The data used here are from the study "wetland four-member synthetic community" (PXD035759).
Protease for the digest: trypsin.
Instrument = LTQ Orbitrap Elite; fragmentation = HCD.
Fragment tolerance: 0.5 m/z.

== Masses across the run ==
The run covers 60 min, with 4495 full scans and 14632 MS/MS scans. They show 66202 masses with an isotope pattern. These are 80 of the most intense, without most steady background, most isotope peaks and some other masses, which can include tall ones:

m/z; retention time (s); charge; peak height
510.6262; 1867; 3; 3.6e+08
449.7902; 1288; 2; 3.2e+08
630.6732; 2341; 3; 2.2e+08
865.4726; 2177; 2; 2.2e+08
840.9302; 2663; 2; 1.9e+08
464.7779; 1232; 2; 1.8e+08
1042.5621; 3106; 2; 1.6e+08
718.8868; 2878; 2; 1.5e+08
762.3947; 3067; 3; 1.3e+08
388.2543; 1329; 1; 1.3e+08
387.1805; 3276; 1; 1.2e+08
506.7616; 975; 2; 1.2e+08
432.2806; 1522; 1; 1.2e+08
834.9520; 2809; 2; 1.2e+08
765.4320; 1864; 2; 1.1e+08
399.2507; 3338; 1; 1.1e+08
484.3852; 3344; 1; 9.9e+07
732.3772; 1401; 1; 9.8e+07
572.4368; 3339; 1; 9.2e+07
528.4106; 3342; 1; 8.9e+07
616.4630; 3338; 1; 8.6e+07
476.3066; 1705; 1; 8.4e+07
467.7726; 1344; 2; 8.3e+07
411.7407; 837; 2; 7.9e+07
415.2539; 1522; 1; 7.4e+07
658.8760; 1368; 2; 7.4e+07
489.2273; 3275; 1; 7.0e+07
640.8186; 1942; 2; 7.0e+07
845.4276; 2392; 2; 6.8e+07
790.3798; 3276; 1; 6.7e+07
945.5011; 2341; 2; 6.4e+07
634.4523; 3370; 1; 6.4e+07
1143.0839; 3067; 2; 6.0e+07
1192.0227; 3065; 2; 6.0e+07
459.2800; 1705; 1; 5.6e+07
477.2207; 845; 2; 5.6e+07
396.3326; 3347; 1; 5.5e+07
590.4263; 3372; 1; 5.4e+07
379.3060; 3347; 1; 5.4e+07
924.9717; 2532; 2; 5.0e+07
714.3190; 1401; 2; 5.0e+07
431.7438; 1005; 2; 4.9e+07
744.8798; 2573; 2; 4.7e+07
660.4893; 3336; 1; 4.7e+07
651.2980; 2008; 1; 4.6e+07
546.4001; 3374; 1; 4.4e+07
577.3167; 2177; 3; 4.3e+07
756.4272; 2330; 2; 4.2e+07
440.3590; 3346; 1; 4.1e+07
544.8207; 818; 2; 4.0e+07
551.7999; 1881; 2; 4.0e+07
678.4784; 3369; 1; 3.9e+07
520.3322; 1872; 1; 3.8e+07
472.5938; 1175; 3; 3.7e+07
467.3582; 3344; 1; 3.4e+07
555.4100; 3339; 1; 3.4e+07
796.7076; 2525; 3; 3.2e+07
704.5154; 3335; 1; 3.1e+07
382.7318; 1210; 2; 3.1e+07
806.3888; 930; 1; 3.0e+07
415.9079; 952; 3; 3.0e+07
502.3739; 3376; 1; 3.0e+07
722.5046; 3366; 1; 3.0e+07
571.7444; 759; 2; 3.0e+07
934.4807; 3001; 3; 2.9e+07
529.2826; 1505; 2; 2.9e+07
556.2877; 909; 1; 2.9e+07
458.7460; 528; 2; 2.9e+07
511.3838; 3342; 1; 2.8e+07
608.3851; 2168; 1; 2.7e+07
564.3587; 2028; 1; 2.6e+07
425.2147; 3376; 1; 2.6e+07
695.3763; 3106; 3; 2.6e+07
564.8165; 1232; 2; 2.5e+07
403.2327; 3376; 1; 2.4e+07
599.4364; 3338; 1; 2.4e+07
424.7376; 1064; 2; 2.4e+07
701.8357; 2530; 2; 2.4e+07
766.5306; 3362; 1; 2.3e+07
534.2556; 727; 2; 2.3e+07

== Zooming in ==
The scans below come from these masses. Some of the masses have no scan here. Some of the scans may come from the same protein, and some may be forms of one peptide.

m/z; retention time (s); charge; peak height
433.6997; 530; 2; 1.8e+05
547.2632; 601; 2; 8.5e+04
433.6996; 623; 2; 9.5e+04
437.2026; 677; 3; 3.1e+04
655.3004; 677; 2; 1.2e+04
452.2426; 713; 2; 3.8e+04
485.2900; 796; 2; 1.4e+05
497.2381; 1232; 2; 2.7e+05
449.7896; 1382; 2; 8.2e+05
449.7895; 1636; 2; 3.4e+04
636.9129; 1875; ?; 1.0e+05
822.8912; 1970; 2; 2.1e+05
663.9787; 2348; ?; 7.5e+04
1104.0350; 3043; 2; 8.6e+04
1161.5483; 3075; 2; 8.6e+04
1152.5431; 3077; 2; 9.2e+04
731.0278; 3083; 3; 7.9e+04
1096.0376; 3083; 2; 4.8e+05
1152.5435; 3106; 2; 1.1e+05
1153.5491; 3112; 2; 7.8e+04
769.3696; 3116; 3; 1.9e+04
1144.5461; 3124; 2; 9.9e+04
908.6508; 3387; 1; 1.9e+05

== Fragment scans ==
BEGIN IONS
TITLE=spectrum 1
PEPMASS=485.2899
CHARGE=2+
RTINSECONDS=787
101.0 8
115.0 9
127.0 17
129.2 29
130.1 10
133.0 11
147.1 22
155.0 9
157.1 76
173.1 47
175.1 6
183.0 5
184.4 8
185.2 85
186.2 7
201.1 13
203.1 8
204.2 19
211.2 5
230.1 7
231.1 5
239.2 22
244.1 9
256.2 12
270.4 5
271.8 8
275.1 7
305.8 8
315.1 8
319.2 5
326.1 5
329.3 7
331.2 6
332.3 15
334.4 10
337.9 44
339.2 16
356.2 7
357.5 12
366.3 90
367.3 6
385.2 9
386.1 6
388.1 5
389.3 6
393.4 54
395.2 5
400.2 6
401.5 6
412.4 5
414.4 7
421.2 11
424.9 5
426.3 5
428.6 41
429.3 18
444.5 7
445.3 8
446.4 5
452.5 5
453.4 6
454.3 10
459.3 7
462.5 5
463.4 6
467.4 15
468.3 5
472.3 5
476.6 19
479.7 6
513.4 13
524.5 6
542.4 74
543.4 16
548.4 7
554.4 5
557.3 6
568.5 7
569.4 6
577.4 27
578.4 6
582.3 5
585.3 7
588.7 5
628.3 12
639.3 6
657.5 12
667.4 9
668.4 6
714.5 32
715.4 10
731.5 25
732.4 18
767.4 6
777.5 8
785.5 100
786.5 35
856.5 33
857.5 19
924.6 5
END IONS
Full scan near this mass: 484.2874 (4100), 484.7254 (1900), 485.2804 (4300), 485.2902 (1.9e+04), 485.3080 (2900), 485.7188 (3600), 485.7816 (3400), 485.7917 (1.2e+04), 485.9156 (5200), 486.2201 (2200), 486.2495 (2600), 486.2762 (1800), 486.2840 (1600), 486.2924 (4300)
Proposed sequence: LAAGDPLKGK
Probability correct: 99%
Assigned peaks: {"129.2": "y1-H2O", "147.1": "y1", "157.1": "a2", "185.2": "b2", "204.2": "y2", "256.2": "b3", "271.8": "y5²⁺", "329.3": "y6²⁺", "332.3": "y3", "393.4": "y8²⁺", "428.6": "y9²⁺", "445.3": "y4", "476.6": "precursor-H2O²⁺", "542.4": "y5", "543.4": "y5 M+1", "639.3": "y6-H2O", "657.5": "y6", "714.5": "y7", "715.4": "y7 M+1", "767.4": "y8-H2O", "785.5": "y8", "786.5": "y8 M+1", "856.5": "y9", "857.5": "y9 M+1"}

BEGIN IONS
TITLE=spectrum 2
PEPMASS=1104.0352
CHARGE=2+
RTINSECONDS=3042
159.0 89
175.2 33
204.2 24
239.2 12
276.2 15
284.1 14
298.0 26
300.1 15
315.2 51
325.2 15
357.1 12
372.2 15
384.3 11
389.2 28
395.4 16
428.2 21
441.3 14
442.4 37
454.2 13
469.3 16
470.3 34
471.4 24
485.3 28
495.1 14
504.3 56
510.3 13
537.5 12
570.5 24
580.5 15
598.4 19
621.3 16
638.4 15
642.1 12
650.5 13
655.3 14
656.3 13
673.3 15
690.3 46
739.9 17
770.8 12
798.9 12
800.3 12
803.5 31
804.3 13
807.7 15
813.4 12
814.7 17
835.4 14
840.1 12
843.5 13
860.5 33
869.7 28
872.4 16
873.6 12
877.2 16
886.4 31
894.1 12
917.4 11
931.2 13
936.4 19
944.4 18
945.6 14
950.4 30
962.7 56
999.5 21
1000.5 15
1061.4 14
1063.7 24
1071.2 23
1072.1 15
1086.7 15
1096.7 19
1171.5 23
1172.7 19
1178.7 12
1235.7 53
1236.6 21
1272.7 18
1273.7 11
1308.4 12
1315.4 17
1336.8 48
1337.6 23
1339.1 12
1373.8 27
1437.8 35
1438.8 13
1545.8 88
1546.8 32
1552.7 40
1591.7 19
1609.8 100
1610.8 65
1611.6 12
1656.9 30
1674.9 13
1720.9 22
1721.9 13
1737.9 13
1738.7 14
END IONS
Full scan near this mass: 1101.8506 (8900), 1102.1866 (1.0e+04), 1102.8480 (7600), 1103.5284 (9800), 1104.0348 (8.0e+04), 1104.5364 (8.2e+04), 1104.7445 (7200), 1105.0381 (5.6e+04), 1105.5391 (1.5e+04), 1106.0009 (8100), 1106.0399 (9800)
Proposed sequence: LGIWQGDTTGDLM(ox)LGEDLTR
Probability correct: 99%
Assigned peaks: {"159.0": "immonium W", "175.2": "y1", "276.2": "y2", "284.1": "b3", "372.2": "y3-NH3", "389.2": "y3", "470.3": "b4", "504.3": "y4", "598.4": "b5", "638.4": "b6-NH3", "655.3": "b6", "673.3": "y6-NH3", "690.3": "y6", "803.5": "y7", "804.3": "y7 M+1", "843.5": "a8", "869.7": "y16²⁺", "950.4": "y8", "962.7": "y17²⁺", "1063.7": "y9", "1178.7": "y10", "1235.7": "y11", "1236.6": "y11 M+1", "1336.8": "y12", "1337.6": "y12 M+1", "1437.8": "y13", "1438.8": "y13 M+1", "1552.7": "y14", "1591.7": "y15-H2O", "1609.8": "y15", "1610.8": "y15 M+1", "1737.9": "y16", "1738.7": "y16 M+1"}

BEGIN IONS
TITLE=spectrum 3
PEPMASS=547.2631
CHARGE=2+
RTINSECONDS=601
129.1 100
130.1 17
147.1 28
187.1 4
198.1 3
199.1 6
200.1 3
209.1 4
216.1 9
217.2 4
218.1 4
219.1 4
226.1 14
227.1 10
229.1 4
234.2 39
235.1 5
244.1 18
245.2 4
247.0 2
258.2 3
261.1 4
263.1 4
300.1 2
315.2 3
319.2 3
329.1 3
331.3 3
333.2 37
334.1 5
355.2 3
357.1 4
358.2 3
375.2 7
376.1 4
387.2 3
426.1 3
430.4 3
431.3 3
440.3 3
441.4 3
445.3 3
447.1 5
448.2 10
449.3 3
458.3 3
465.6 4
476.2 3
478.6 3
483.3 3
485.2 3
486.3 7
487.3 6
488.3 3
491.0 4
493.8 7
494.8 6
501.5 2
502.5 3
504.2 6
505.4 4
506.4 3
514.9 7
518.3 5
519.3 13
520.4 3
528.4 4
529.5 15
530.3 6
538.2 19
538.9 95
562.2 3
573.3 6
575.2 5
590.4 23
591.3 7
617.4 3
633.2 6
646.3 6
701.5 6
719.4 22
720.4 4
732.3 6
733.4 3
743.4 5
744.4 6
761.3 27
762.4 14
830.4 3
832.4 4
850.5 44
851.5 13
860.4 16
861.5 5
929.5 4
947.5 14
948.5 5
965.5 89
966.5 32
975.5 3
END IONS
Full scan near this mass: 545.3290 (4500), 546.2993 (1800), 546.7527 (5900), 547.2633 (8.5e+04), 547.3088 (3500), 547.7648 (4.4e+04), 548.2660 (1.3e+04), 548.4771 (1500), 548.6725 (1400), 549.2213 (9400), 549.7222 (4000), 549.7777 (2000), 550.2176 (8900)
Proposed sequence: KDMEAADVSK
Probability correct: 99%
Assigned peaks: {"129.1": "y1-H2O", "147.1": "y1", "216.1": "a2 or y2-H2O", "226.1": "b2-H2O", "234.2": "y2", "244.1": "b2", "333.2": "y3", "357.1": "b3-H2O", "375.2": "b3", "448.2": "y4", "449.3": "y4 M+1", "486.3": "b4-H2O", "504.2": "b4", "519.3": "y5", "520.4": "y5 M+1", "538.2": "precursor-H2O²⁺", "573.3": "y6-NH3", "575.2": "b5", "590.4": "y6", "591.3": "y6 M+1", "646.3": "b6", "719.4": "y7", "720.4": "y7 M+1", "743.4": "b7-H2O", "744.4": "b7-NH3", "761.3": "b7", "762.4": "b7 M+1", "850.5": "y8", "851.5": "y8 M+1", "860.4": "b8", "861.5": "b8 M+1", "929.5": "b9-H2O", "947.5": "b9", "965.5": "y9", "966.5": "y9 M+1"}

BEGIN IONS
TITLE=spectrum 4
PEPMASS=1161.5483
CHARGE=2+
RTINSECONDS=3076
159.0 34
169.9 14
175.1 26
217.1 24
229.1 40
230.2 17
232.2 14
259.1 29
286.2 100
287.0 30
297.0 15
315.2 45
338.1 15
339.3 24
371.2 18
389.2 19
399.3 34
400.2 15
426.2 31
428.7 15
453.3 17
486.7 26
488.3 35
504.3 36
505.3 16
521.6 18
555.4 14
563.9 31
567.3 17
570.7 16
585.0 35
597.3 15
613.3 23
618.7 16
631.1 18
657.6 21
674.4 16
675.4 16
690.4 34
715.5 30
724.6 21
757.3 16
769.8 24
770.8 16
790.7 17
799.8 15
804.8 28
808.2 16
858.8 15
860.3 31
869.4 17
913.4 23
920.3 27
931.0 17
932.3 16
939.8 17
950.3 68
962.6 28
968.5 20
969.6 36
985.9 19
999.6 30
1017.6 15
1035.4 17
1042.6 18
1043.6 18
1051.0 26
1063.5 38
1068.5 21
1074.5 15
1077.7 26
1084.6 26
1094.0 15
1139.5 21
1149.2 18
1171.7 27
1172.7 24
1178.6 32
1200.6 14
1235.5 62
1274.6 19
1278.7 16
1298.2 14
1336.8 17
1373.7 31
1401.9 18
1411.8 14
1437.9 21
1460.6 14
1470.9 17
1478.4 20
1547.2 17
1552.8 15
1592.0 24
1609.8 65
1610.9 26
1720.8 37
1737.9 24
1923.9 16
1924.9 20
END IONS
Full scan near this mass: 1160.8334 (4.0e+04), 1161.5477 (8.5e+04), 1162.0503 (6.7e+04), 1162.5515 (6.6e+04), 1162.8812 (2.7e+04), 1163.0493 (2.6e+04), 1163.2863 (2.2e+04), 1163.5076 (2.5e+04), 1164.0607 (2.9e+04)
Against scan 2, this peptide measures about 115.03 Da heavier. Shared peaks include that scan's y9, y10, y11, y14, y15, y16, y16²⁺ and y17²⁺. Moved by the same mass: scan 2's b3 to 399.3 (b4 here).
Proposed sequence: DLGIWQGDTTGDLM(ox)LGEDLTR
Probability correct: 99%
Assigned peaks: {"159.0": "immonium W", "175.1": "y1", "229.1": "b2", "286.2": "b3", "371.2": "a4 or y3-H2O", "389.2": "y3", "399.3": "b4", "504.3": "y4", "505.3": "y4 M+1", "567.3": "b5-H2O", "690.4": "y6", "869.4": "y16²⁺", "950.3": "y8", "962.6": "y17²⁺", "968.5": "b9-H2O", "1063.5": "y9", "1178.6": "y10", "1235.5": "y11", "1552.8": "y14", "1609.8": "y15", "1610.9": "y15 M+1", "1720.8": "y16-NH3", "1737.9": "y16", "1923.9": "y17", "1924.9": "y17 M+1"}

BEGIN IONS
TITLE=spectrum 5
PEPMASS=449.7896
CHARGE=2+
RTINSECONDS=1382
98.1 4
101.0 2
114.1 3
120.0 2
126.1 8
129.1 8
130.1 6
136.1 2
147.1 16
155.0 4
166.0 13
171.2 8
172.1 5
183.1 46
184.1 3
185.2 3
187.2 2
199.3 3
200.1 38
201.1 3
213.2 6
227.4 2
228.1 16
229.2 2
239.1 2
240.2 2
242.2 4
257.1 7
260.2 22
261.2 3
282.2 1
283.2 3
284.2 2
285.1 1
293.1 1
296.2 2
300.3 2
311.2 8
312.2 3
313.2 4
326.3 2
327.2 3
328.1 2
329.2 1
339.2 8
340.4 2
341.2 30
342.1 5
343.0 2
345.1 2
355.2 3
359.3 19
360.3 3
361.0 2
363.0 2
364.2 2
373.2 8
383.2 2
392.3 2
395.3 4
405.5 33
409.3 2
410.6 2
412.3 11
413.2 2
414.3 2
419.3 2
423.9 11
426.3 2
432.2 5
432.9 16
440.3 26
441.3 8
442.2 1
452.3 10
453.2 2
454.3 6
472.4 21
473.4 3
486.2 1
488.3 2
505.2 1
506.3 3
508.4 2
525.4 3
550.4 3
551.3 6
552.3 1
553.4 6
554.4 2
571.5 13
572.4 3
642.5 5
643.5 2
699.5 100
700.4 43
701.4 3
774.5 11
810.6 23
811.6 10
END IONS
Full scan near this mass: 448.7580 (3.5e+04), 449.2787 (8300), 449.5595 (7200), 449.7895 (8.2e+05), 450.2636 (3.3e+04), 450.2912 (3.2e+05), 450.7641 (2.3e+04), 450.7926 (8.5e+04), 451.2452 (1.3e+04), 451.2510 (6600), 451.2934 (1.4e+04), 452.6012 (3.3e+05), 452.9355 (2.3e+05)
Proposed sequence: AQGAVLVLK
Probability correct: 99%
Assigned peaks: {"129.1": "y1-H2O", "147.1": "y1", "183.1": "b2-NH3", "200.1": "b2", "242.2": "y2-H2O", "257.1": "b3", "260.2": "y2", "311.2": "b4-NH3", "341.2": "y3-H2O", "359.3": "y3", "360.3": "y3 M+1", "414.3": "y8²⁺", "472.4": "y4", "473.4": "y4 M+1", "553.4": "y5-H2O", "571.5": "y5", "572.4": "y5 M+1", "642.5": "y6", "643.5": "y6 M+1", "699.5": "y7", "700.4": "y7 M+1", "810.6": "y8-NH3", "811.6": "y8-NH3 M+1"}

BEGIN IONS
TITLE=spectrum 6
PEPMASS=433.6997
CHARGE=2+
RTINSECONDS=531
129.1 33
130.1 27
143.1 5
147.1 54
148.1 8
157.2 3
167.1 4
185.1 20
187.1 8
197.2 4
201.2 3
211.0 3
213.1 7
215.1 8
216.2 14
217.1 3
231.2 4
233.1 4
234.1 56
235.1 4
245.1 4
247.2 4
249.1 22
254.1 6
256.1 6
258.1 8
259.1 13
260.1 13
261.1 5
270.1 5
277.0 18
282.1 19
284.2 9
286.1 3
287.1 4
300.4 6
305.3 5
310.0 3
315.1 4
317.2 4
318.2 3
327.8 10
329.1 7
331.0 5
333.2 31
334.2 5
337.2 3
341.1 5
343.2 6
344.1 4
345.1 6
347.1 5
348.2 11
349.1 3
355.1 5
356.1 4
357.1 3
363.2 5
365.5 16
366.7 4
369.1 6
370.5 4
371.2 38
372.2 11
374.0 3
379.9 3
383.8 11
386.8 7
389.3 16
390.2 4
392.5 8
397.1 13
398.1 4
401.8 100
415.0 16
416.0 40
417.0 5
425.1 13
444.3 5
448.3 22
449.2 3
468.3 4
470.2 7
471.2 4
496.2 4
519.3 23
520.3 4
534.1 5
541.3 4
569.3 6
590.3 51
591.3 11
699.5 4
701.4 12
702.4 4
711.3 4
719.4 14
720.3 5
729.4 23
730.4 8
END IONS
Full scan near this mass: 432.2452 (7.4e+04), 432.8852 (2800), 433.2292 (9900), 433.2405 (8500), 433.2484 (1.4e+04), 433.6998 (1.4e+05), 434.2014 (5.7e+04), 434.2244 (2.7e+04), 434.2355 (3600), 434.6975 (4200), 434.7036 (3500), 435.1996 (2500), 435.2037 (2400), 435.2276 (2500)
Compared with scan 3, the neutral mass is about 227.13 Da lighter. The peaks in common include that scan's y1, y2, y3, y4, y5, y6 and y7. Moved by the same mass: scan 3's b4 to 277.0 (b2 here), b5 to 348.2 (b3 here), b7 to 534.1 (b5 here).
Proposed sequence: M(ox)EAADVSK
Probability correct: 99%
Assigned peaks: {"129.1": "y1-H2O", "147.1": "y1", "216.2": "y2-H2O", "234.1": "y2", "249.1": "a2", "259.1": "b2-H2O", "277.0": "b2", "333.2": "y3", "348.2": "b3", "448.3": "y4", "449.2": "y4 M+1", "519.3": "y5", "520.3": "y5 M+1", "534.1": "b5", "590.3": "y6", "591.3": "y6 M+1", "701.4": "y7-H2O", "719.4": "y7"}

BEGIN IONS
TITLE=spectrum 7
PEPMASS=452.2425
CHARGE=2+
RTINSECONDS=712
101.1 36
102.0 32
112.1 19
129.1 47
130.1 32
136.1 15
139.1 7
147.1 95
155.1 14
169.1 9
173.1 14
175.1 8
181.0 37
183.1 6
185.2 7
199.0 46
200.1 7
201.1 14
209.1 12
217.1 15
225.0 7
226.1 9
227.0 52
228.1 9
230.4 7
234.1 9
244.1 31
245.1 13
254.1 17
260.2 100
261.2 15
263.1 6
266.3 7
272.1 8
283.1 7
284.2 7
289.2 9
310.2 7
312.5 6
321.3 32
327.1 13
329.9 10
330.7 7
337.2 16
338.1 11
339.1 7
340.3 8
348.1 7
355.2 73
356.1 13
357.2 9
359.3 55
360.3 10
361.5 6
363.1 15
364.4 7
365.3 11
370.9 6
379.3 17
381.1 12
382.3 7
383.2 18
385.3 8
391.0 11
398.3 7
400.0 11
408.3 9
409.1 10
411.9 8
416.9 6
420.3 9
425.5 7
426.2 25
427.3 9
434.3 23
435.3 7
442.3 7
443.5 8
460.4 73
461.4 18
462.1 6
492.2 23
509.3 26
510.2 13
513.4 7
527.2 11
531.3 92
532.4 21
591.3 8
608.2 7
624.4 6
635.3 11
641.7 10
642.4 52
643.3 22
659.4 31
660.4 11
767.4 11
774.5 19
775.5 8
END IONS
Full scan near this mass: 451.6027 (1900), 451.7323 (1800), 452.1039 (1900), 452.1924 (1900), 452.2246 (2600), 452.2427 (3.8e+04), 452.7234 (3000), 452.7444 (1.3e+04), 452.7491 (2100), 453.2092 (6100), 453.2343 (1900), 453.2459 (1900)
Proposed sequence: EDQATVLK
Probability correct: 99%
Assigned peaks: {"129.1": "y1-H2O", "147.1": "y1", "217.1": "a2", "227.0": "b2-H2O", "245.1": "b2", "260.2": "y2", "266.3": "y5²⁺", "355.2": "b3-H2O", "359.3": "y3", "360.3": "y3 M+1", "426.2": "b4-H2O", "427.3": "b4-H2O M+1", "442.3": "y4-H2O", "460.4": "y4", "461.4": "y4 M+1", "513.4": "y5-H2O", "527.2": "b5-H2O", "531.3": "y5", "532.4": "y5 M+1", "659.4": "y6", "660.4": "y6 M+1", "774.5": "y7", "775.5": "y7 M+1"}

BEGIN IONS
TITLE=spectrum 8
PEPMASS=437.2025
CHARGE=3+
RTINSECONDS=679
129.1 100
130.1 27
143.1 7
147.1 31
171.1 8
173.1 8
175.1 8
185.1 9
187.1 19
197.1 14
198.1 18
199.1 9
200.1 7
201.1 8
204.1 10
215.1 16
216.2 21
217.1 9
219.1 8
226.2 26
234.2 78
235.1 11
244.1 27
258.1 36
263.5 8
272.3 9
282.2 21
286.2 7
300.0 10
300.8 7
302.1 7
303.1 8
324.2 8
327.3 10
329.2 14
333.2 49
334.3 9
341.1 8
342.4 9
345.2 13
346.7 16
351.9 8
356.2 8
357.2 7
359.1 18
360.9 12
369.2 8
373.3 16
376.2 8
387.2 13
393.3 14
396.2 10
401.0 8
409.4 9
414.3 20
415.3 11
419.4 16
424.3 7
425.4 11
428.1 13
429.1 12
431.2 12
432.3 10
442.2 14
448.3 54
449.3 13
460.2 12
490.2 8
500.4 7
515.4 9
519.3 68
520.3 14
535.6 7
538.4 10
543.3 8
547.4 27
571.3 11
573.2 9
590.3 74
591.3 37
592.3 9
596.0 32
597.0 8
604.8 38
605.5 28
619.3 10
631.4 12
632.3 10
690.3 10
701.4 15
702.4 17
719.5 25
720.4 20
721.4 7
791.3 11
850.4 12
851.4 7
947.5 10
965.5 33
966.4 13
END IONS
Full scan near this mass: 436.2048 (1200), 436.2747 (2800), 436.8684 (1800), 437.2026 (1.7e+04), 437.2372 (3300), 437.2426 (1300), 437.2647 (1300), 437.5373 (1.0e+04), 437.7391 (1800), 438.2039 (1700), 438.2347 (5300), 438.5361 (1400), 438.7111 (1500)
Compared with scan 3, this peptide measures about 216.07 Da heavier. The peaks in common include that scan's y2, y3, y4, y5, y6, y7, y8 and y9. Moved by the same mass: that scan's b2 to 460.2 (b4 here), b5 to 791.3 (b7 here).
Proposed sequence: TDKDMEAADVSK
Probability correct: 99%
Assigned peaks: {"129.1": "y1-H2O", "147.1": "y1", "173.1": "b3²⁺", "216.2": "y2-H2O", "234.2": "y2", "333.2": "y3", "345.2": "b3", "360.9": "b6²⁺", "396.2": "b7²⁺", "442.2": "b4-H2O", "448.3": "y4", "449.3": "y4 M+1", "460.2": "b4", "519.3": "y5", "520.3": "y5 M+1", "547.4": "y10²⁺", "573.2": "b5-H2O or b11-H2O²⁺", "590.3": "y6", "596.0": "y11-H2O²⁺", "604.8": "y11²⁺", "719.5": "y7", "791.3": "b7", "850.4": "y8", "851.4": "y8 M+1", "965.5": "y9", "966.4": "y9 M+1"}

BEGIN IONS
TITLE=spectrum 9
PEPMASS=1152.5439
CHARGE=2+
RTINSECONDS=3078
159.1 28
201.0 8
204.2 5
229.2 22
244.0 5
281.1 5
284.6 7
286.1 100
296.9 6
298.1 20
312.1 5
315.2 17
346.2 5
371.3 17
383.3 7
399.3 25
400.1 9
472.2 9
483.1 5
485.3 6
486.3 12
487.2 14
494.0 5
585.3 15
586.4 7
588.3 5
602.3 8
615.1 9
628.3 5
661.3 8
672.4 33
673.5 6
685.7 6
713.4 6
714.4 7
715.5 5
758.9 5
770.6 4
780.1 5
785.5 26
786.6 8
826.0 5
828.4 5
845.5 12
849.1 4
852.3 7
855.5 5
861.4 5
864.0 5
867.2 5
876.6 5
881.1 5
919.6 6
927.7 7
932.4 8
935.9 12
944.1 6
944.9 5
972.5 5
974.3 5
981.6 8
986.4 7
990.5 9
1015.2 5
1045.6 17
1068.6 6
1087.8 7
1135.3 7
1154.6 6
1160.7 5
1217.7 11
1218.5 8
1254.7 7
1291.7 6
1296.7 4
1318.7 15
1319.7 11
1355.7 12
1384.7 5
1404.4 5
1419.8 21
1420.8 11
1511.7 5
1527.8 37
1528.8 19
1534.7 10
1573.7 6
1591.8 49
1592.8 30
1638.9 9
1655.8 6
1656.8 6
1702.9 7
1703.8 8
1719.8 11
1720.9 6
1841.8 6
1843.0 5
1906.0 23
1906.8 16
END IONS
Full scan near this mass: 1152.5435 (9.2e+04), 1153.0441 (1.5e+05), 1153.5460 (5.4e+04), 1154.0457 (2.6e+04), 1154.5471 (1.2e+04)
Against scan 4, this peptide measures about 18.01 Da lighter. Shared peaks include scan 4's b2, b3 and b4. Shifted by that mass: scan 4's y4 to 486.3, y6 to 672.4, y8 to 932.4, y9 to 1045.6, y10 to 1160.7.
Proposed sequence: DLGIWQGDTTGDLM(ox)LGEDLT(-h2o)R
Probability correct: 65%
Next best: DLGIWQGDTTGDLM(ox)LGED(-h2o)LTR (20%); another sequence or form (15%)
Localization is not certain.
Assigned peaks under the best match: {"159.1": "immonium W", "229.2": "b2", "286.1": "b3", "371.3": "y3 or a4", "399.3": "b4", "400.1": "b4 M+1", "486.3": "y4", "585.3": "b5", "586.4": "b5 M+1", "672.4": "y6", "673.5": "y6 M+1", "713.4": "b6", "770.6": "b7", "785.5": "y7", "786.6": "y7 M+1", "932.4": "y8", "986.4": "b9", "1045.6": "y9", "1160.7": "y10", "1217.7": "y11", "1218.5": "y11 M+1", "1318.7": "y12", "1319.7": "y12 M+1", "1355.7": "b13-NH3", "1419.8": "y13", "1420.8": "y13 M+1", "1534.7": "y14", "1591.8": "y15", "1592.8": "y15 M+1", "1719.8": "y16", "1720.9": "y16 M+1", "1906.0": "y17", "1906.8": "y17 M+1"}

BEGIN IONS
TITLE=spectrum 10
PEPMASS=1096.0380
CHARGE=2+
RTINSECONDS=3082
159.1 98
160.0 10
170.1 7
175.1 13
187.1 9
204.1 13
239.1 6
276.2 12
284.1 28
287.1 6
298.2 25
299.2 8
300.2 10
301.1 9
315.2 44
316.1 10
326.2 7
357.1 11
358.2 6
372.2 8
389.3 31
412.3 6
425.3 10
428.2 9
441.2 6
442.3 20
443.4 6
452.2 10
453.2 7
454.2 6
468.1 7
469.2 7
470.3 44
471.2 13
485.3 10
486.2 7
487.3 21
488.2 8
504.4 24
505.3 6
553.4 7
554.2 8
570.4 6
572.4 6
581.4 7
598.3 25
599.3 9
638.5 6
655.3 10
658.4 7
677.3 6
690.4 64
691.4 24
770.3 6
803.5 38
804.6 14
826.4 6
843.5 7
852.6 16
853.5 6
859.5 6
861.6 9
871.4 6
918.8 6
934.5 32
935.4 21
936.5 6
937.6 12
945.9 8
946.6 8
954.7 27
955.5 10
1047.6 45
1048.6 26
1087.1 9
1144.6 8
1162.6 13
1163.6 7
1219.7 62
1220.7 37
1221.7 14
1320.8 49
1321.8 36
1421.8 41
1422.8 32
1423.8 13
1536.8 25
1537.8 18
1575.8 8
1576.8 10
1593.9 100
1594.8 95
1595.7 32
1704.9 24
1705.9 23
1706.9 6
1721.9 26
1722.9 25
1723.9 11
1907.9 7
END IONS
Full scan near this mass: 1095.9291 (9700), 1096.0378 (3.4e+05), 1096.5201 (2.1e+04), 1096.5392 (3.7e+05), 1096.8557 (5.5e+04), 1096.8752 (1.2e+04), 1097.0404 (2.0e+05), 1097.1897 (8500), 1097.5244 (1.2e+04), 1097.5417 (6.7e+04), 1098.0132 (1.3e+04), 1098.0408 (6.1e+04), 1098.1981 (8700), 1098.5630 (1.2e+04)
Against scan 2, the neutral mass is about 15.99 Da lighter. The peaks in common include that scan's b5, b6, y1, y2, y3, y4, y6 and y7. Shifted by that mass: scan 2's y8 to 934.5, y9 to 1047.6, y10 to 1162.6, y11 to 1219.7, y12 to 1320.8.
Proposed sequence: LGIWQGDTTGDLMLGEDLTR
Probability correct: 99%
Assigned peaks: {"159.1": "immonium W", "175.1": "y1", "276.2": "y2", "284.1": "b3", "389.3": "y3", "442.3": "a4", "452.2": "b4-H2O", "470.3": "b4", "471.2": "b4 M+1", "487.3": "y4-NH3", "488.2": "y4-NH3 M+1", "504.4": "y4", "505.3": "y4 M+1", "570.4": "a5", "581.4": "b5-NH3", "598.3": "b5", "599.3": "b5 M+1", "638.5": "b6-NH3", "655.3": "b6", "690.4": "y6", "691.4": "y6 M+1", "803.5": "y7", "804.6": "y7 M+1", "843.5": "a8", "852.6": "y16-H2O²⁺", "861.6": "y16²⁺", "871.4": "b8", "934.5": "y8", "935.4": "y8 M+1", "954.7": "y17²⁺", "1047.6": "y9", "1048.6": "y9 M+1", "1087.1": "precursor-H2O²⁺", "1162.6": "y10", "1163.6": "y10 M+1", "1219.7": "y11", "1220.7": "y11 M+1", "1320.8": "y12", "1321.8": "y12 M+1", "1421.8": "y13", "1422.8": "y13 M+1", "1536.8": "y14", "1537.8": "y14 M+1", "1575.8": "y15-H2O", "1576.8": "y15-NH3", "1593.9": "y15", "1594.8": "y15 M+1", "1704.9": "y16-NH3", "1705.9": "y16-NH3 M+1", "1721.9": "y16", "1722.9": "y16 M+1", "1907.9": "y17"}

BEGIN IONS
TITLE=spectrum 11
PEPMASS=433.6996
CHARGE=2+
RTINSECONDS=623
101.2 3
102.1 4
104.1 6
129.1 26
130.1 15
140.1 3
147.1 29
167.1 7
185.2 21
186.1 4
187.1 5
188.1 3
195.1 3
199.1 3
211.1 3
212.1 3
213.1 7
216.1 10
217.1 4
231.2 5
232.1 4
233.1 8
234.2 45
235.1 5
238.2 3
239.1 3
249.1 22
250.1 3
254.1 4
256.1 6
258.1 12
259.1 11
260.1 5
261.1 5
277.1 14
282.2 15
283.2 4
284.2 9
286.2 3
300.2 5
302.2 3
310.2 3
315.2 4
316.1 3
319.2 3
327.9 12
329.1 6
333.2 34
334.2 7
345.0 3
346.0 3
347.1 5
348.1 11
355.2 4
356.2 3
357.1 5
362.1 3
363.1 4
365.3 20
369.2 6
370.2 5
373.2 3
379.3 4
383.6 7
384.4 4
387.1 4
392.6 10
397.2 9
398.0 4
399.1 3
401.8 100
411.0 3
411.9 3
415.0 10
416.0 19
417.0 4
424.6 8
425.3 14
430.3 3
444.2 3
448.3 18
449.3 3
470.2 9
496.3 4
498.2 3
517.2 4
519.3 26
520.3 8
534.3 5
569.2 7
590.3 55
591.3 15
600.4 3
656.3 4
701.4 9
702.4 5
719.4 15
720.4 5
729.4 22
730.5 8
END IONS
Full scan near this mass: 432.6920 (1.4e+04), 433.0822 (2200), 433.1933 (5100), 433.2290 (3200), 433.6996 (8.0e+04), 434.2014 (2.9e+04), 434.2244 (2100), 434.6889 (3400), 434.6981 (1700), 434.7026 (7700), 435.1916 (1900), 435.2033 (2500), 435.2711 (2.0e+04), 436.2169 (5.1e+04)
The same precursor as scan 6, but 2 min later. The peaks in common include that scan's b5, y1, y2, y3, y4, y5, y6 and y7.
Proposed sequence: M(ox)EAADVSK
Probability correct: 99%
Assigned peaks: {"129.1": "y1-H2O", "147.1": "y1", "216.1": "y2-H2O", "234.2": "y2", "249.1": "a2", "277.1": "b2", "315.2": "y3-H2O", "333.2": "y3", "348.1": "b3", "424.6": "precursor-H2O²⁺", "448.3": "y4", "449.3": "y4 M+1", "519.3": "y5", "520.3": "y5 M+1", "534.3": "b5", "590.3": "y6", "591.3": "y6 M+1", "701.4": "y7-H2O", "719.4": "y7"}

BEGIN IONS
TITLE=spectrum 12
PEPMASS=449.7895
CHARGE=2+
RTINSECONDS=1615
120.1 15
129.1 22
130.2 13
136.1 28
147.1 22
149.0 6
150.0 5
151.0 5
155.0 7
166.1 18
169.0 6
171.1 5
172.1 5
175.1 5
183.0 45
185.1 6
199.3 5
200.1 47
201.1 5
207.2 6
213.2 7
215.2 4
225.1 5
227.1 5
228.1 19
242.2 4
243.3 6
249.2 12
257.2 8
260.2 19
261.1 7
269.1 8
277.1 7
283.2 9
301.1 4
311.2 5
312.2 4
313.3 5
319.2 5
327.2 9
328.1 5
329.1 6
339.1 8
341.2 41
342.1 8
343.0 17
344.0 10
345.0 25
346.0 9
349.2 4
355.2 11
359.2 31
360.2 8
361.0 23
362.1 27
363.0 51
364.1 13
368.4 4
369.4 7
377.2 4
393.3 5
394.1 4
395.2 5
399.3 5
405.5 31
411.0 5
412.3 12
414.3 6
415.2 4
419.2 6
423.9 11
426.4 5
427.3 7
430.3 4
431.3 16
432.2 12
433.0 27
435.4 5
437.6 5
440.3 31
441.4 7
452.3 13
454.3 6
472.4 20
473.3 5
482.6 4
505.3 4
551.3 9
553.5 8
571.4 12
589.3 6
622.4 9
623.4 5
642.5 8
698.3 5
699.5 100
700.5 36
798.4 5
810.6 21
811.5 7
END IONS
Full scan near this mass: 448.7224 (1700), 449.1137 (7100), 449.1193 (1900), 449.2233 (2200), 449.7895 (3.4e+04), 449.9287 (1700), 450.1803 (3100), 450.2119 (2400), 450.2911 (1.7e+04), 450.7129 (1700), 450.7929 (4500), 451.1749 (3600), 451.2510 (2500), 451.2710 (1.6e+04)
Same precursor as scan 5, but 4 min later. Shared peaks include scan 5's b3, y1, y2, y3, y4, y5, y6 and y7.
Proposed sequence: AQGAVLVLK
Probability correct: 99%
Assigned peaks: {"129.1": "y1-H2O", "147.1": "y1", "183.0": "b2-NH3", "200.1": "b2", "242.2": "y2-H2O", "257.2": "b3", "260.2": "y2", "311.2": "b4-NH3", "341.2": "y3-H2O", "359.2": "y3", "360.2": "y3 M+1", "427.3": "b5", "440.3": "precursor-H2O²⁺", "472.4": "y4", "473.3": "y4 M+1", "571.4": "y5", "622.4": "b7-NH3", "642.5": "y6", "699.5": "y7", "700.5": "y7 M+1"}

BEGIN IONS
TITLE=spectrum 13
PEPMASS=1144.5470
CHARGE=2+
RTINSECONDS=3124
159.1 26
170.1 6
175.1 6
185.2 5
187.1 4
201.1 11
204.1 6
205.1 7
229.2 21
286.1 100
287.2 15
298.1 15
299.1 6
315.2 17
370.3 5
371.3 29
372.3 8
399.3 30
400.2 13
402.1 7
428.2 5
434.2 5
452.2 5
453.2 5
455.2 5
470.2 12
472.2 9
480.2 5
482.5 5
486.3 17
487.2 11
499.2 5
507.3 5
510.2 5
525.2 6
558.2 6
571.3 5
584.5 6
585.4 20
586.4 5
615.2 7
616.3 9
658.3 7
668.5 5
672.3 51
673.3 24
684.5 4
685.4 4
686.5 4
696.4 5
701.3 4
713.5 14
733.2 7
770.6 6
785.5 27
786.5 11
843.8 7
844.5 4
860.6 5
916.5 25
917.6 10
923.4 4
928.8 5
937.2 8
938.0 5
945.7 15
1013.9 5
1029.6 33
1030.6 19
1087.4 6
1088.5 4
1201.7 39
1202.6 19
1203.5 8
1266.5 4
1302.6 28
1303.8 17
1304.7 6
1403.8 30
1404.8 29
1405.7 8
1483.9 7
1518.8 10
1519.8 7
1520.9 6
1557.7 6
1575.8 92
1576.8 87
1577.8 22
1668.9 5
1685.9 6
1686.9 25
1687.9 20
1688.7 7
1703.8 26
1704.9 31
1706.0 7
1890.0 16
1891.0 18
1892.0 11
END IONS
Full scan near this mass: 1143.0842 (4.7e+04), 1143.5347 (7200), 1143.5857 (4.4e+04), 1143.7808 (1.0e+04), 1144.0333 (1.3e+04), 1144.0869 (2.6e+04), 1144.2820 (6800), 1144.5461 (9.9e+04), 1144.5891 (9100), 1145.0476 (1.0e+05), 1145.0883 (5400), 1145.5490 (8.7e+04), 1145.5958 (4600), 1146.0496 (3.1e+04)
Proposed sequence: DLGIWQGDTTGDLMLGEDLT(-h2o)R
Probability correct: 45%
Next best: DLGIWQGDTTGDLMLGED(-h2o)LTR (35%); DLGIWQGDTTGDLMLGE(-h2o)DLTR (5%)
Localization is not certain.
Assigned peaks under the best match: {"159.1": "immonium W", "175.1": "y1", "201.1": "a2", "229.2": "b2", "286.1": "b3", "371.3": "y3", "372.3": "y3 M+1", "399.3": "b4", "486.3": "y4", "585.4": "b5", "586.4": "b5 M+1", "615.2": "y5", "672.3": "y6", "673.3": "y6 M+1", "696.4": "b6-NH3", "713.5": "b6", "770.6": "b7", "785.5": "y7", "786.5": "y7 M+1", "916.5": "y8", "917.6": "y8 M+1", "945.7": "y17²⁺", "1029.6": "y9", "1030.6": "y9 M+1", "1201.7": "y11", "1202.6": "y11 M+1", "1302.6": "y12", "1303.8": "y12 M+1", "1403.8": "y13", "1404.8": "y13 M+1", "1518.8": "y14", "1519.8": "y14 M+1", "1557.7": "y15-H2O", "1575.8": "y15", "1576.8": "y15 M+1", "1685.9": "y16-H2O", "1686.9": "y16-NH3", "1687.9": "y16-NH3 M+1", "1703.8": "y16", "1704.9": "y16 M+1", "1890.0": "y17", "1891.0": "y17 M+1"}

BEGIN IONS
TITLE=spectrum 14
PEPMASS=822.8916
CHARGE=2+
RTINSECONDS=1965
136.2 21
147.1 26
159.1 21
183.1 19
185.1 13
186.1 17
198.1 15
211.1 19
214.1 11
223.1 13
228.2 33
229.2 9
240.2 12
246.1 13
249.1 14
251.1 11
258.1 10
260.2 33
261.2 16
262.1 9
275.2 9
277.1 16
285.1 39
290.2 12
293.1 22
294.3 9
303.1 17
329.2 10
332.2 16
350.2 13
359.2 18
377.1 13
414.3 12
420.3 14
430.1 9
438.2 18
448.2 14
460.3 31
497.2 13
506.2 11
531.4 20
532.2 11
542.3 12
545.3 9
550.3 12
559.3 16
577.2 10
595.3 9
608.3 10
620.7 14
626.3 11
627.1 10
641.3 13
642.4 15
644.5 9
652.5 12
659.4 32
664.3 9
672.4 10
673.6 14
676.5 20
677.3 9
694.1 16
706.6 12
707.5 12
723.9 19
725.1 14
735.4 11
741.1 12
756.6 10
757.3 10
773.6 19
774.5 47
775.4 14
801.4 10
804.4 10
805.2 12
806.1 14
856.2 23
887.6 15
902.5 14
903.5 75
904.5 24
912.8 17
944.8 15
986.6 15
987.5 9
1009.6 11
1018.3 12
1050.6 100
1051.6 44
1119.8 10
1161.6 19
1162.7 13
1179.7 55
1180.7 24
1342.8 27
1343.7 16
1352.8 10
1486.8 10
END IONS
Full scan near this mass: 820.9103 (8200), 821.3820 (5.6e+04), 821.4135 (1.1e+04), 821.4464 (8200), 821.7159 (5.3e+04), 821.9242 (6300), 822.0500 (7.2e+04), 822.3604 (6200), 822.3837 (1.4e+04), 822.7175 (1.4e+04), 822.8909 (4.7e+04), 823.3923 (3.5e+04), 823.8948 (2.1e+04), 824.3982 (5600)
Compared with scan 7, this peptide measures about 741.30 Da heavier. The peaks in common include scan 7's y1, y2, y3, y4, y5, y6 and y7.
Proposed sequence: ASGSYEFEDQATVLK
Probability correct: 99%
Assigned peaks: {"136.2": "immonium Y", "147.1": "y1", "159.1": "b2", "198.1": "b3-H2O", "260.2": "y2", "275.2": "a4", "285.1": "b4-H2O", "303.1": "b4", "359.2": "y3", "438.2": "a5", "448.2": "b5-H2O", "460.3": "y4", "531.4": "y5", "577.2": "b6-H2O", "595.3": "b6", "642.4": "y6-NH3", "659.4": "y6", "774.5": "y7", "775.4": "y7 M+1", "903.5": "y8", "904.5": "y8 M+1", "1050.6": "y9", "1051.6": "y9 M+1", "1161.6": "y10-H2O", "1162.7": "y10-H2O M+1", "1179.7": "y10", "1180.7": "y10 M+1", "1342.8": "y11", "1343.7": "y11 M+1", "1486.8": "y13"}

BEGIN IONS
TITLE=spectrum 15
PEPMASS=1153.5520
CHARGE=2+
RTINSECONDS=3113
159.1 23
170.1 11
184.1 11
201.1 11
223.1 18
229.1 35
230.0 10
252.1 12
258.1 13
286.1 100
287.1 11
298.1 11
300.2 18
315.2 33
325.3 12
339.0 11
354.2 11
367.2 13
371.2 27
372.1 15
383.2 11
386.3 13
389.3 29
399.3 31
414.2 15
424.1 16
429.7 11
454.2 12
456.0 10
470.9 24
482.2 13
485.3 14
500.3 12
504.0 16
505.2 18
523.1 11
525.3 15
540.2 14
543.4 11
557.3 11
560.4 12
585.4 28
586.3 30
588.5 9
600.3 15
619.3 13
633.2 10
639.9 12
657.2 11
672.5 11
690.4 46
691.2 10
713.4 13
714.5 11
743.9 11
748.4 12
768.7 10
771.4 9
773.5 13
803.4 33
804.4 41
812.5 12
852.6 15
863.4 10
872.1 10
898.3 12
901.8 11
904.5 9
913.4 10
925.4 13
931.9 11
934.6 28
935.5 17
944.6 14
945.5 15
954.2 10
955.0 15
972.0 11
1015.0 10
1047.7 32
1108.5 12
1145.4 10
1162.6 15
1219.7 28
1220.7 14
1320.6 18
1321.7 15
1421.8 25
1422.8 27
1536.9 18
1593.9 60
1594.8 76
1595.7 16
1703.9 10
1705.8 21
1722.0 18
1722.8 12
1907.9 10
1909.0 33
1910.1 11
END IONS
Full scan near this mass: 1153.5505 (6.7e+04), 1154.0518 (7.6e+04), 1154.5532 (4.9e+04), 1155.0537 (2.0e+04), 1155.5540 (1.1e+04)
Relative to scan 4, the neutral mass is about 15.99 Da lighter. Recurring here: that scan's b2, b3, b4, y3 and y6. Shifted by that mass: scan 4's y8 to 934.6, y9 to 1047.7, y10 to 1162.6, y11 to 1219.7, y14 to 1536.9.
Proposed sequence: DLGIWQGDTTGDLMLGEDLTR
Probability correct: 99%
Assigned peaks: {"159.1": "immonium W", "201.1": "a2", "229.1": "b2", "286.1": "b3", "389.3": "y3", "399.3": "b4", "557.3": "a5", "585.4": "b5", "690.4": "y6", "691.2": "y6 M+1", "713.4": "b6", "803.4": "y7", "934.6": "y8", "935.5": "y8 M+1", "1047.7": "y9", "1162.6": "y10", "1219.7": "y11", "1220.7": "y11 M+1", "1320.6": "y12", "1321.7": "y12 M+1", "1421.8": "y13", "1422.8": "y13 M+1", "1536.9": "y14", "1593.9": "y15", "1703.9": "y16-H2O", "1722.0": "y16", "1907.9": "y17"}

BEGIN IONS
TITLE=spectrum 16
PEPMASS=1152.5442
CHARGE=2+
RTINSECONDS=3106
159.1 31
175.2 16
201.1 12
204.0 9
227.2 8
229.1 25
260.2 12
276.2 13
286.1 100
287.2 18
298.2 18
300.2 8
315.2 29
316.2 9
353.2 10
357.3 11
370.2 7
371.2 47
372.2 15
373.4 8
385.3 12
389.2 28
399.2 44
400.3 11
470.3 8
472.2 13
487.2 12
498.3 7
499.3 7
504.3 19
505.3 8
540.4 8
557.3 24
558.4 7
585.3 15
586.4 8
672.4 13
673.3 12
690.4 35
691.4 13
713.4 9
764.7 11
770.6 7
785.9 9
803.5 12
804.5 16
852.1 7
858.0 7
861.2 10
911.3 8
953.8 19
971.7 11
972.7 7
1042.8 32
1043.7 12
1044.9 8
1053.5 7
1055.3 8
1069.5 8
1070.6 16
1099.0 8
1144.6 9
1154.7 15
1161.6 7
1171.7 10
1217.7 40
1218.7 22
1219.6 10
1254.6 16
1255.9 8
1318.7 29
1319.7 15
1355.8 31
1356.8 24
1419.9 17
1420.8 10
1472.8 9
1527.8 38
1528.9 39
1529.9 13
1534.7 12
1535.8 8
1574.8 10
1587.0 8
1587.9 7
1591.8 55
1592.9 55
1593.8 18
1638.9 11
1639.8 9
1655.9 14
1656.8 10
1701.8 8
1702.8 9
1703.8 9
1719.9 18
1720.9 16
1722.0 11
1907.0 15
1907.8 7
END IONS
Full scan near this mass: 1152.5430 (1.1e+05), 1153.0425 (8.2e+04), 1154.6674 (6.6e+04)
Against scan 4, the neutral mass is about 18.01 Da lighter. The peaks in common include scan 4's b2, b3, b4, y1, y3, y4 and y6. Moved by the same mass: scan 4's y11 to 1217.7, y14 to 1534.7, y15 to 1591.8, y16 to 1719.9.
Proposed sequence: DLGIWQGDTTGD(-h2o)LM(ox)LGEDLTR
Probability correct: 80%
Next best: another sequence or form (20%)
Assigned peaks: {"159.1": "immonium W", "175.2": "y1", "201.1": "a2", "229.1": "b2", "276.2": "y2", "286.1": "b3", "371.2": "a4 or y3-H2O", "389.2": "y3", "399.2": "b4", "400.3": "b4 M+1", "487.2": "y4-NH3", "504.3": "y4", "505.3": "y4 M+1", "557.3": "a5", "585.3": "b5", "672.4": "y6-H2O", "690.4": "y6", "691.4": "y6 M+1", "713.4": "b6", "770.6": "b7", "803.5": "y7", "1069.5": "b10-H2O", "1070.6": "b10-NH3", "1144.6": "b11", "1217.7": "y11", "1218.7": "y11 M+1", "1318.7": "y12", "1319.7": "y12 M+1", "1534.7": "y14", "1535.8": "y14 M+1", "1591.8": "y15", "1592.9": "y15 M+1", "1701.8": "y16-H2O", "1702.8": "y16-H2O M+1", "1719.9": "y16", "1720.9": "y16 M+1"}

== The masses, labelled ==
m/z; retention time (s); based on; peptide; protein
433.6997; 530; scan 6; M(ox)EAADVSK; SLH domain-containing protein (B8I1Q1)
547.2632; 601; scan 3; KDMEAADVSK; SLH domain-containing protein (B8I1Q1)
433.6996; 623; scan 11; M(ox)EAADVSK; SLH domain-containing protein (B8I1Q1)
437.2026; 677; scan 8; TDKDMEAADVSK; SLH domain-containing protein (B8I1Q1)
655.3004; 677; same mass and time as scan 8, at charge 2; TDKDMEAADVSK; SLH domain-containing protein (B8I1Q1)
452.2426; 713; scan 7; EDQATVLK; SLH domain-containing protein (B8I1Q1)
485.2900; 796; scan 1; LAAGDPLKGK; SLH domain-containing protein (B8I1Q1)
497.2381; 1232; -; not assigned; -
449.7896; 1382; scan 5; AQGAVLVLK; SLH domain-containing protein (B8I1Q1)
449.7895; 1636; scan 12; AQGAVLVLK; SLH domain-containing protein (B8I1Q1)
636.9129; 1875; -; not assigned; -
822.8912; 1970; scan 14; ASGSYEFEDQATVLK; SLH domain-containing protein (B8I1Q1)
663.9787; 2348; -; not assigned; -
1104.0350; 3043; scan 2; LGIWQGDTTGDLM(ox)LGEDLTR; SLH domain-containing protein (B8I1Q1)
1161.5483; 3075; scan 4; DLGIWQGDTTGDLM(ox)LGEDLTR; SLH domain-containing protein (B8I1Q1)
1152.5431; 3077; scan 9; DLGIWQGDTTGDLM(ox)LGEDLT(-h2o)R (site uncertain); SLH domain-containing protein (B8I1Q1)
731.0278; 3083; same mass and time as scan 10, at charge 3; LGIWQGDTTGDLMLGEDLTR; SLH domain-containing protein (B8I1Q1)
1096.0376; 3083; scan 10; LGIWQGDTTGDLMLGEDLTR; SLH domain-containing protein (B8I1Q1)
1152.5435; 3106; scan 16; DLGIWQGDTTGD(-h2o)LM(ox)LGEDLTR (uncertain); SLH domain-containing protein (B8I1Q1), if the peptide is right
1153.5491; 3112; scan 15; DLGIWQGDTTGDLMLGEDLTR; SLH domain-containing protein (B8I1Q1)
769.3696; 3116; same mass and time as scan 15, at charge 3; DLGIWQGDTTGDLMLGEDLTR; SLH domain-containing protein (B8I1Q1)
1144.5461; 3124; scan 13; DLGIWQGDTTGDLMLGEDLT(-h2o)R (site uncertain); SLH domain-containing protein (B8I1Q1)
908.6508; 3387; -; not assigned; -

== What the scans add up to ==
- Scans 1, 2, 3, 4, 5, 6, 7, 8, 9, 10, 11, 12, 13, 14 and 15: 9 peptides of SLH domain-containing protein (Ccel_3398, B8I1Q1). These scans cover residues 27-71, 77-88 and 122-131 of its 974 residues. Scan 16 may belong here too.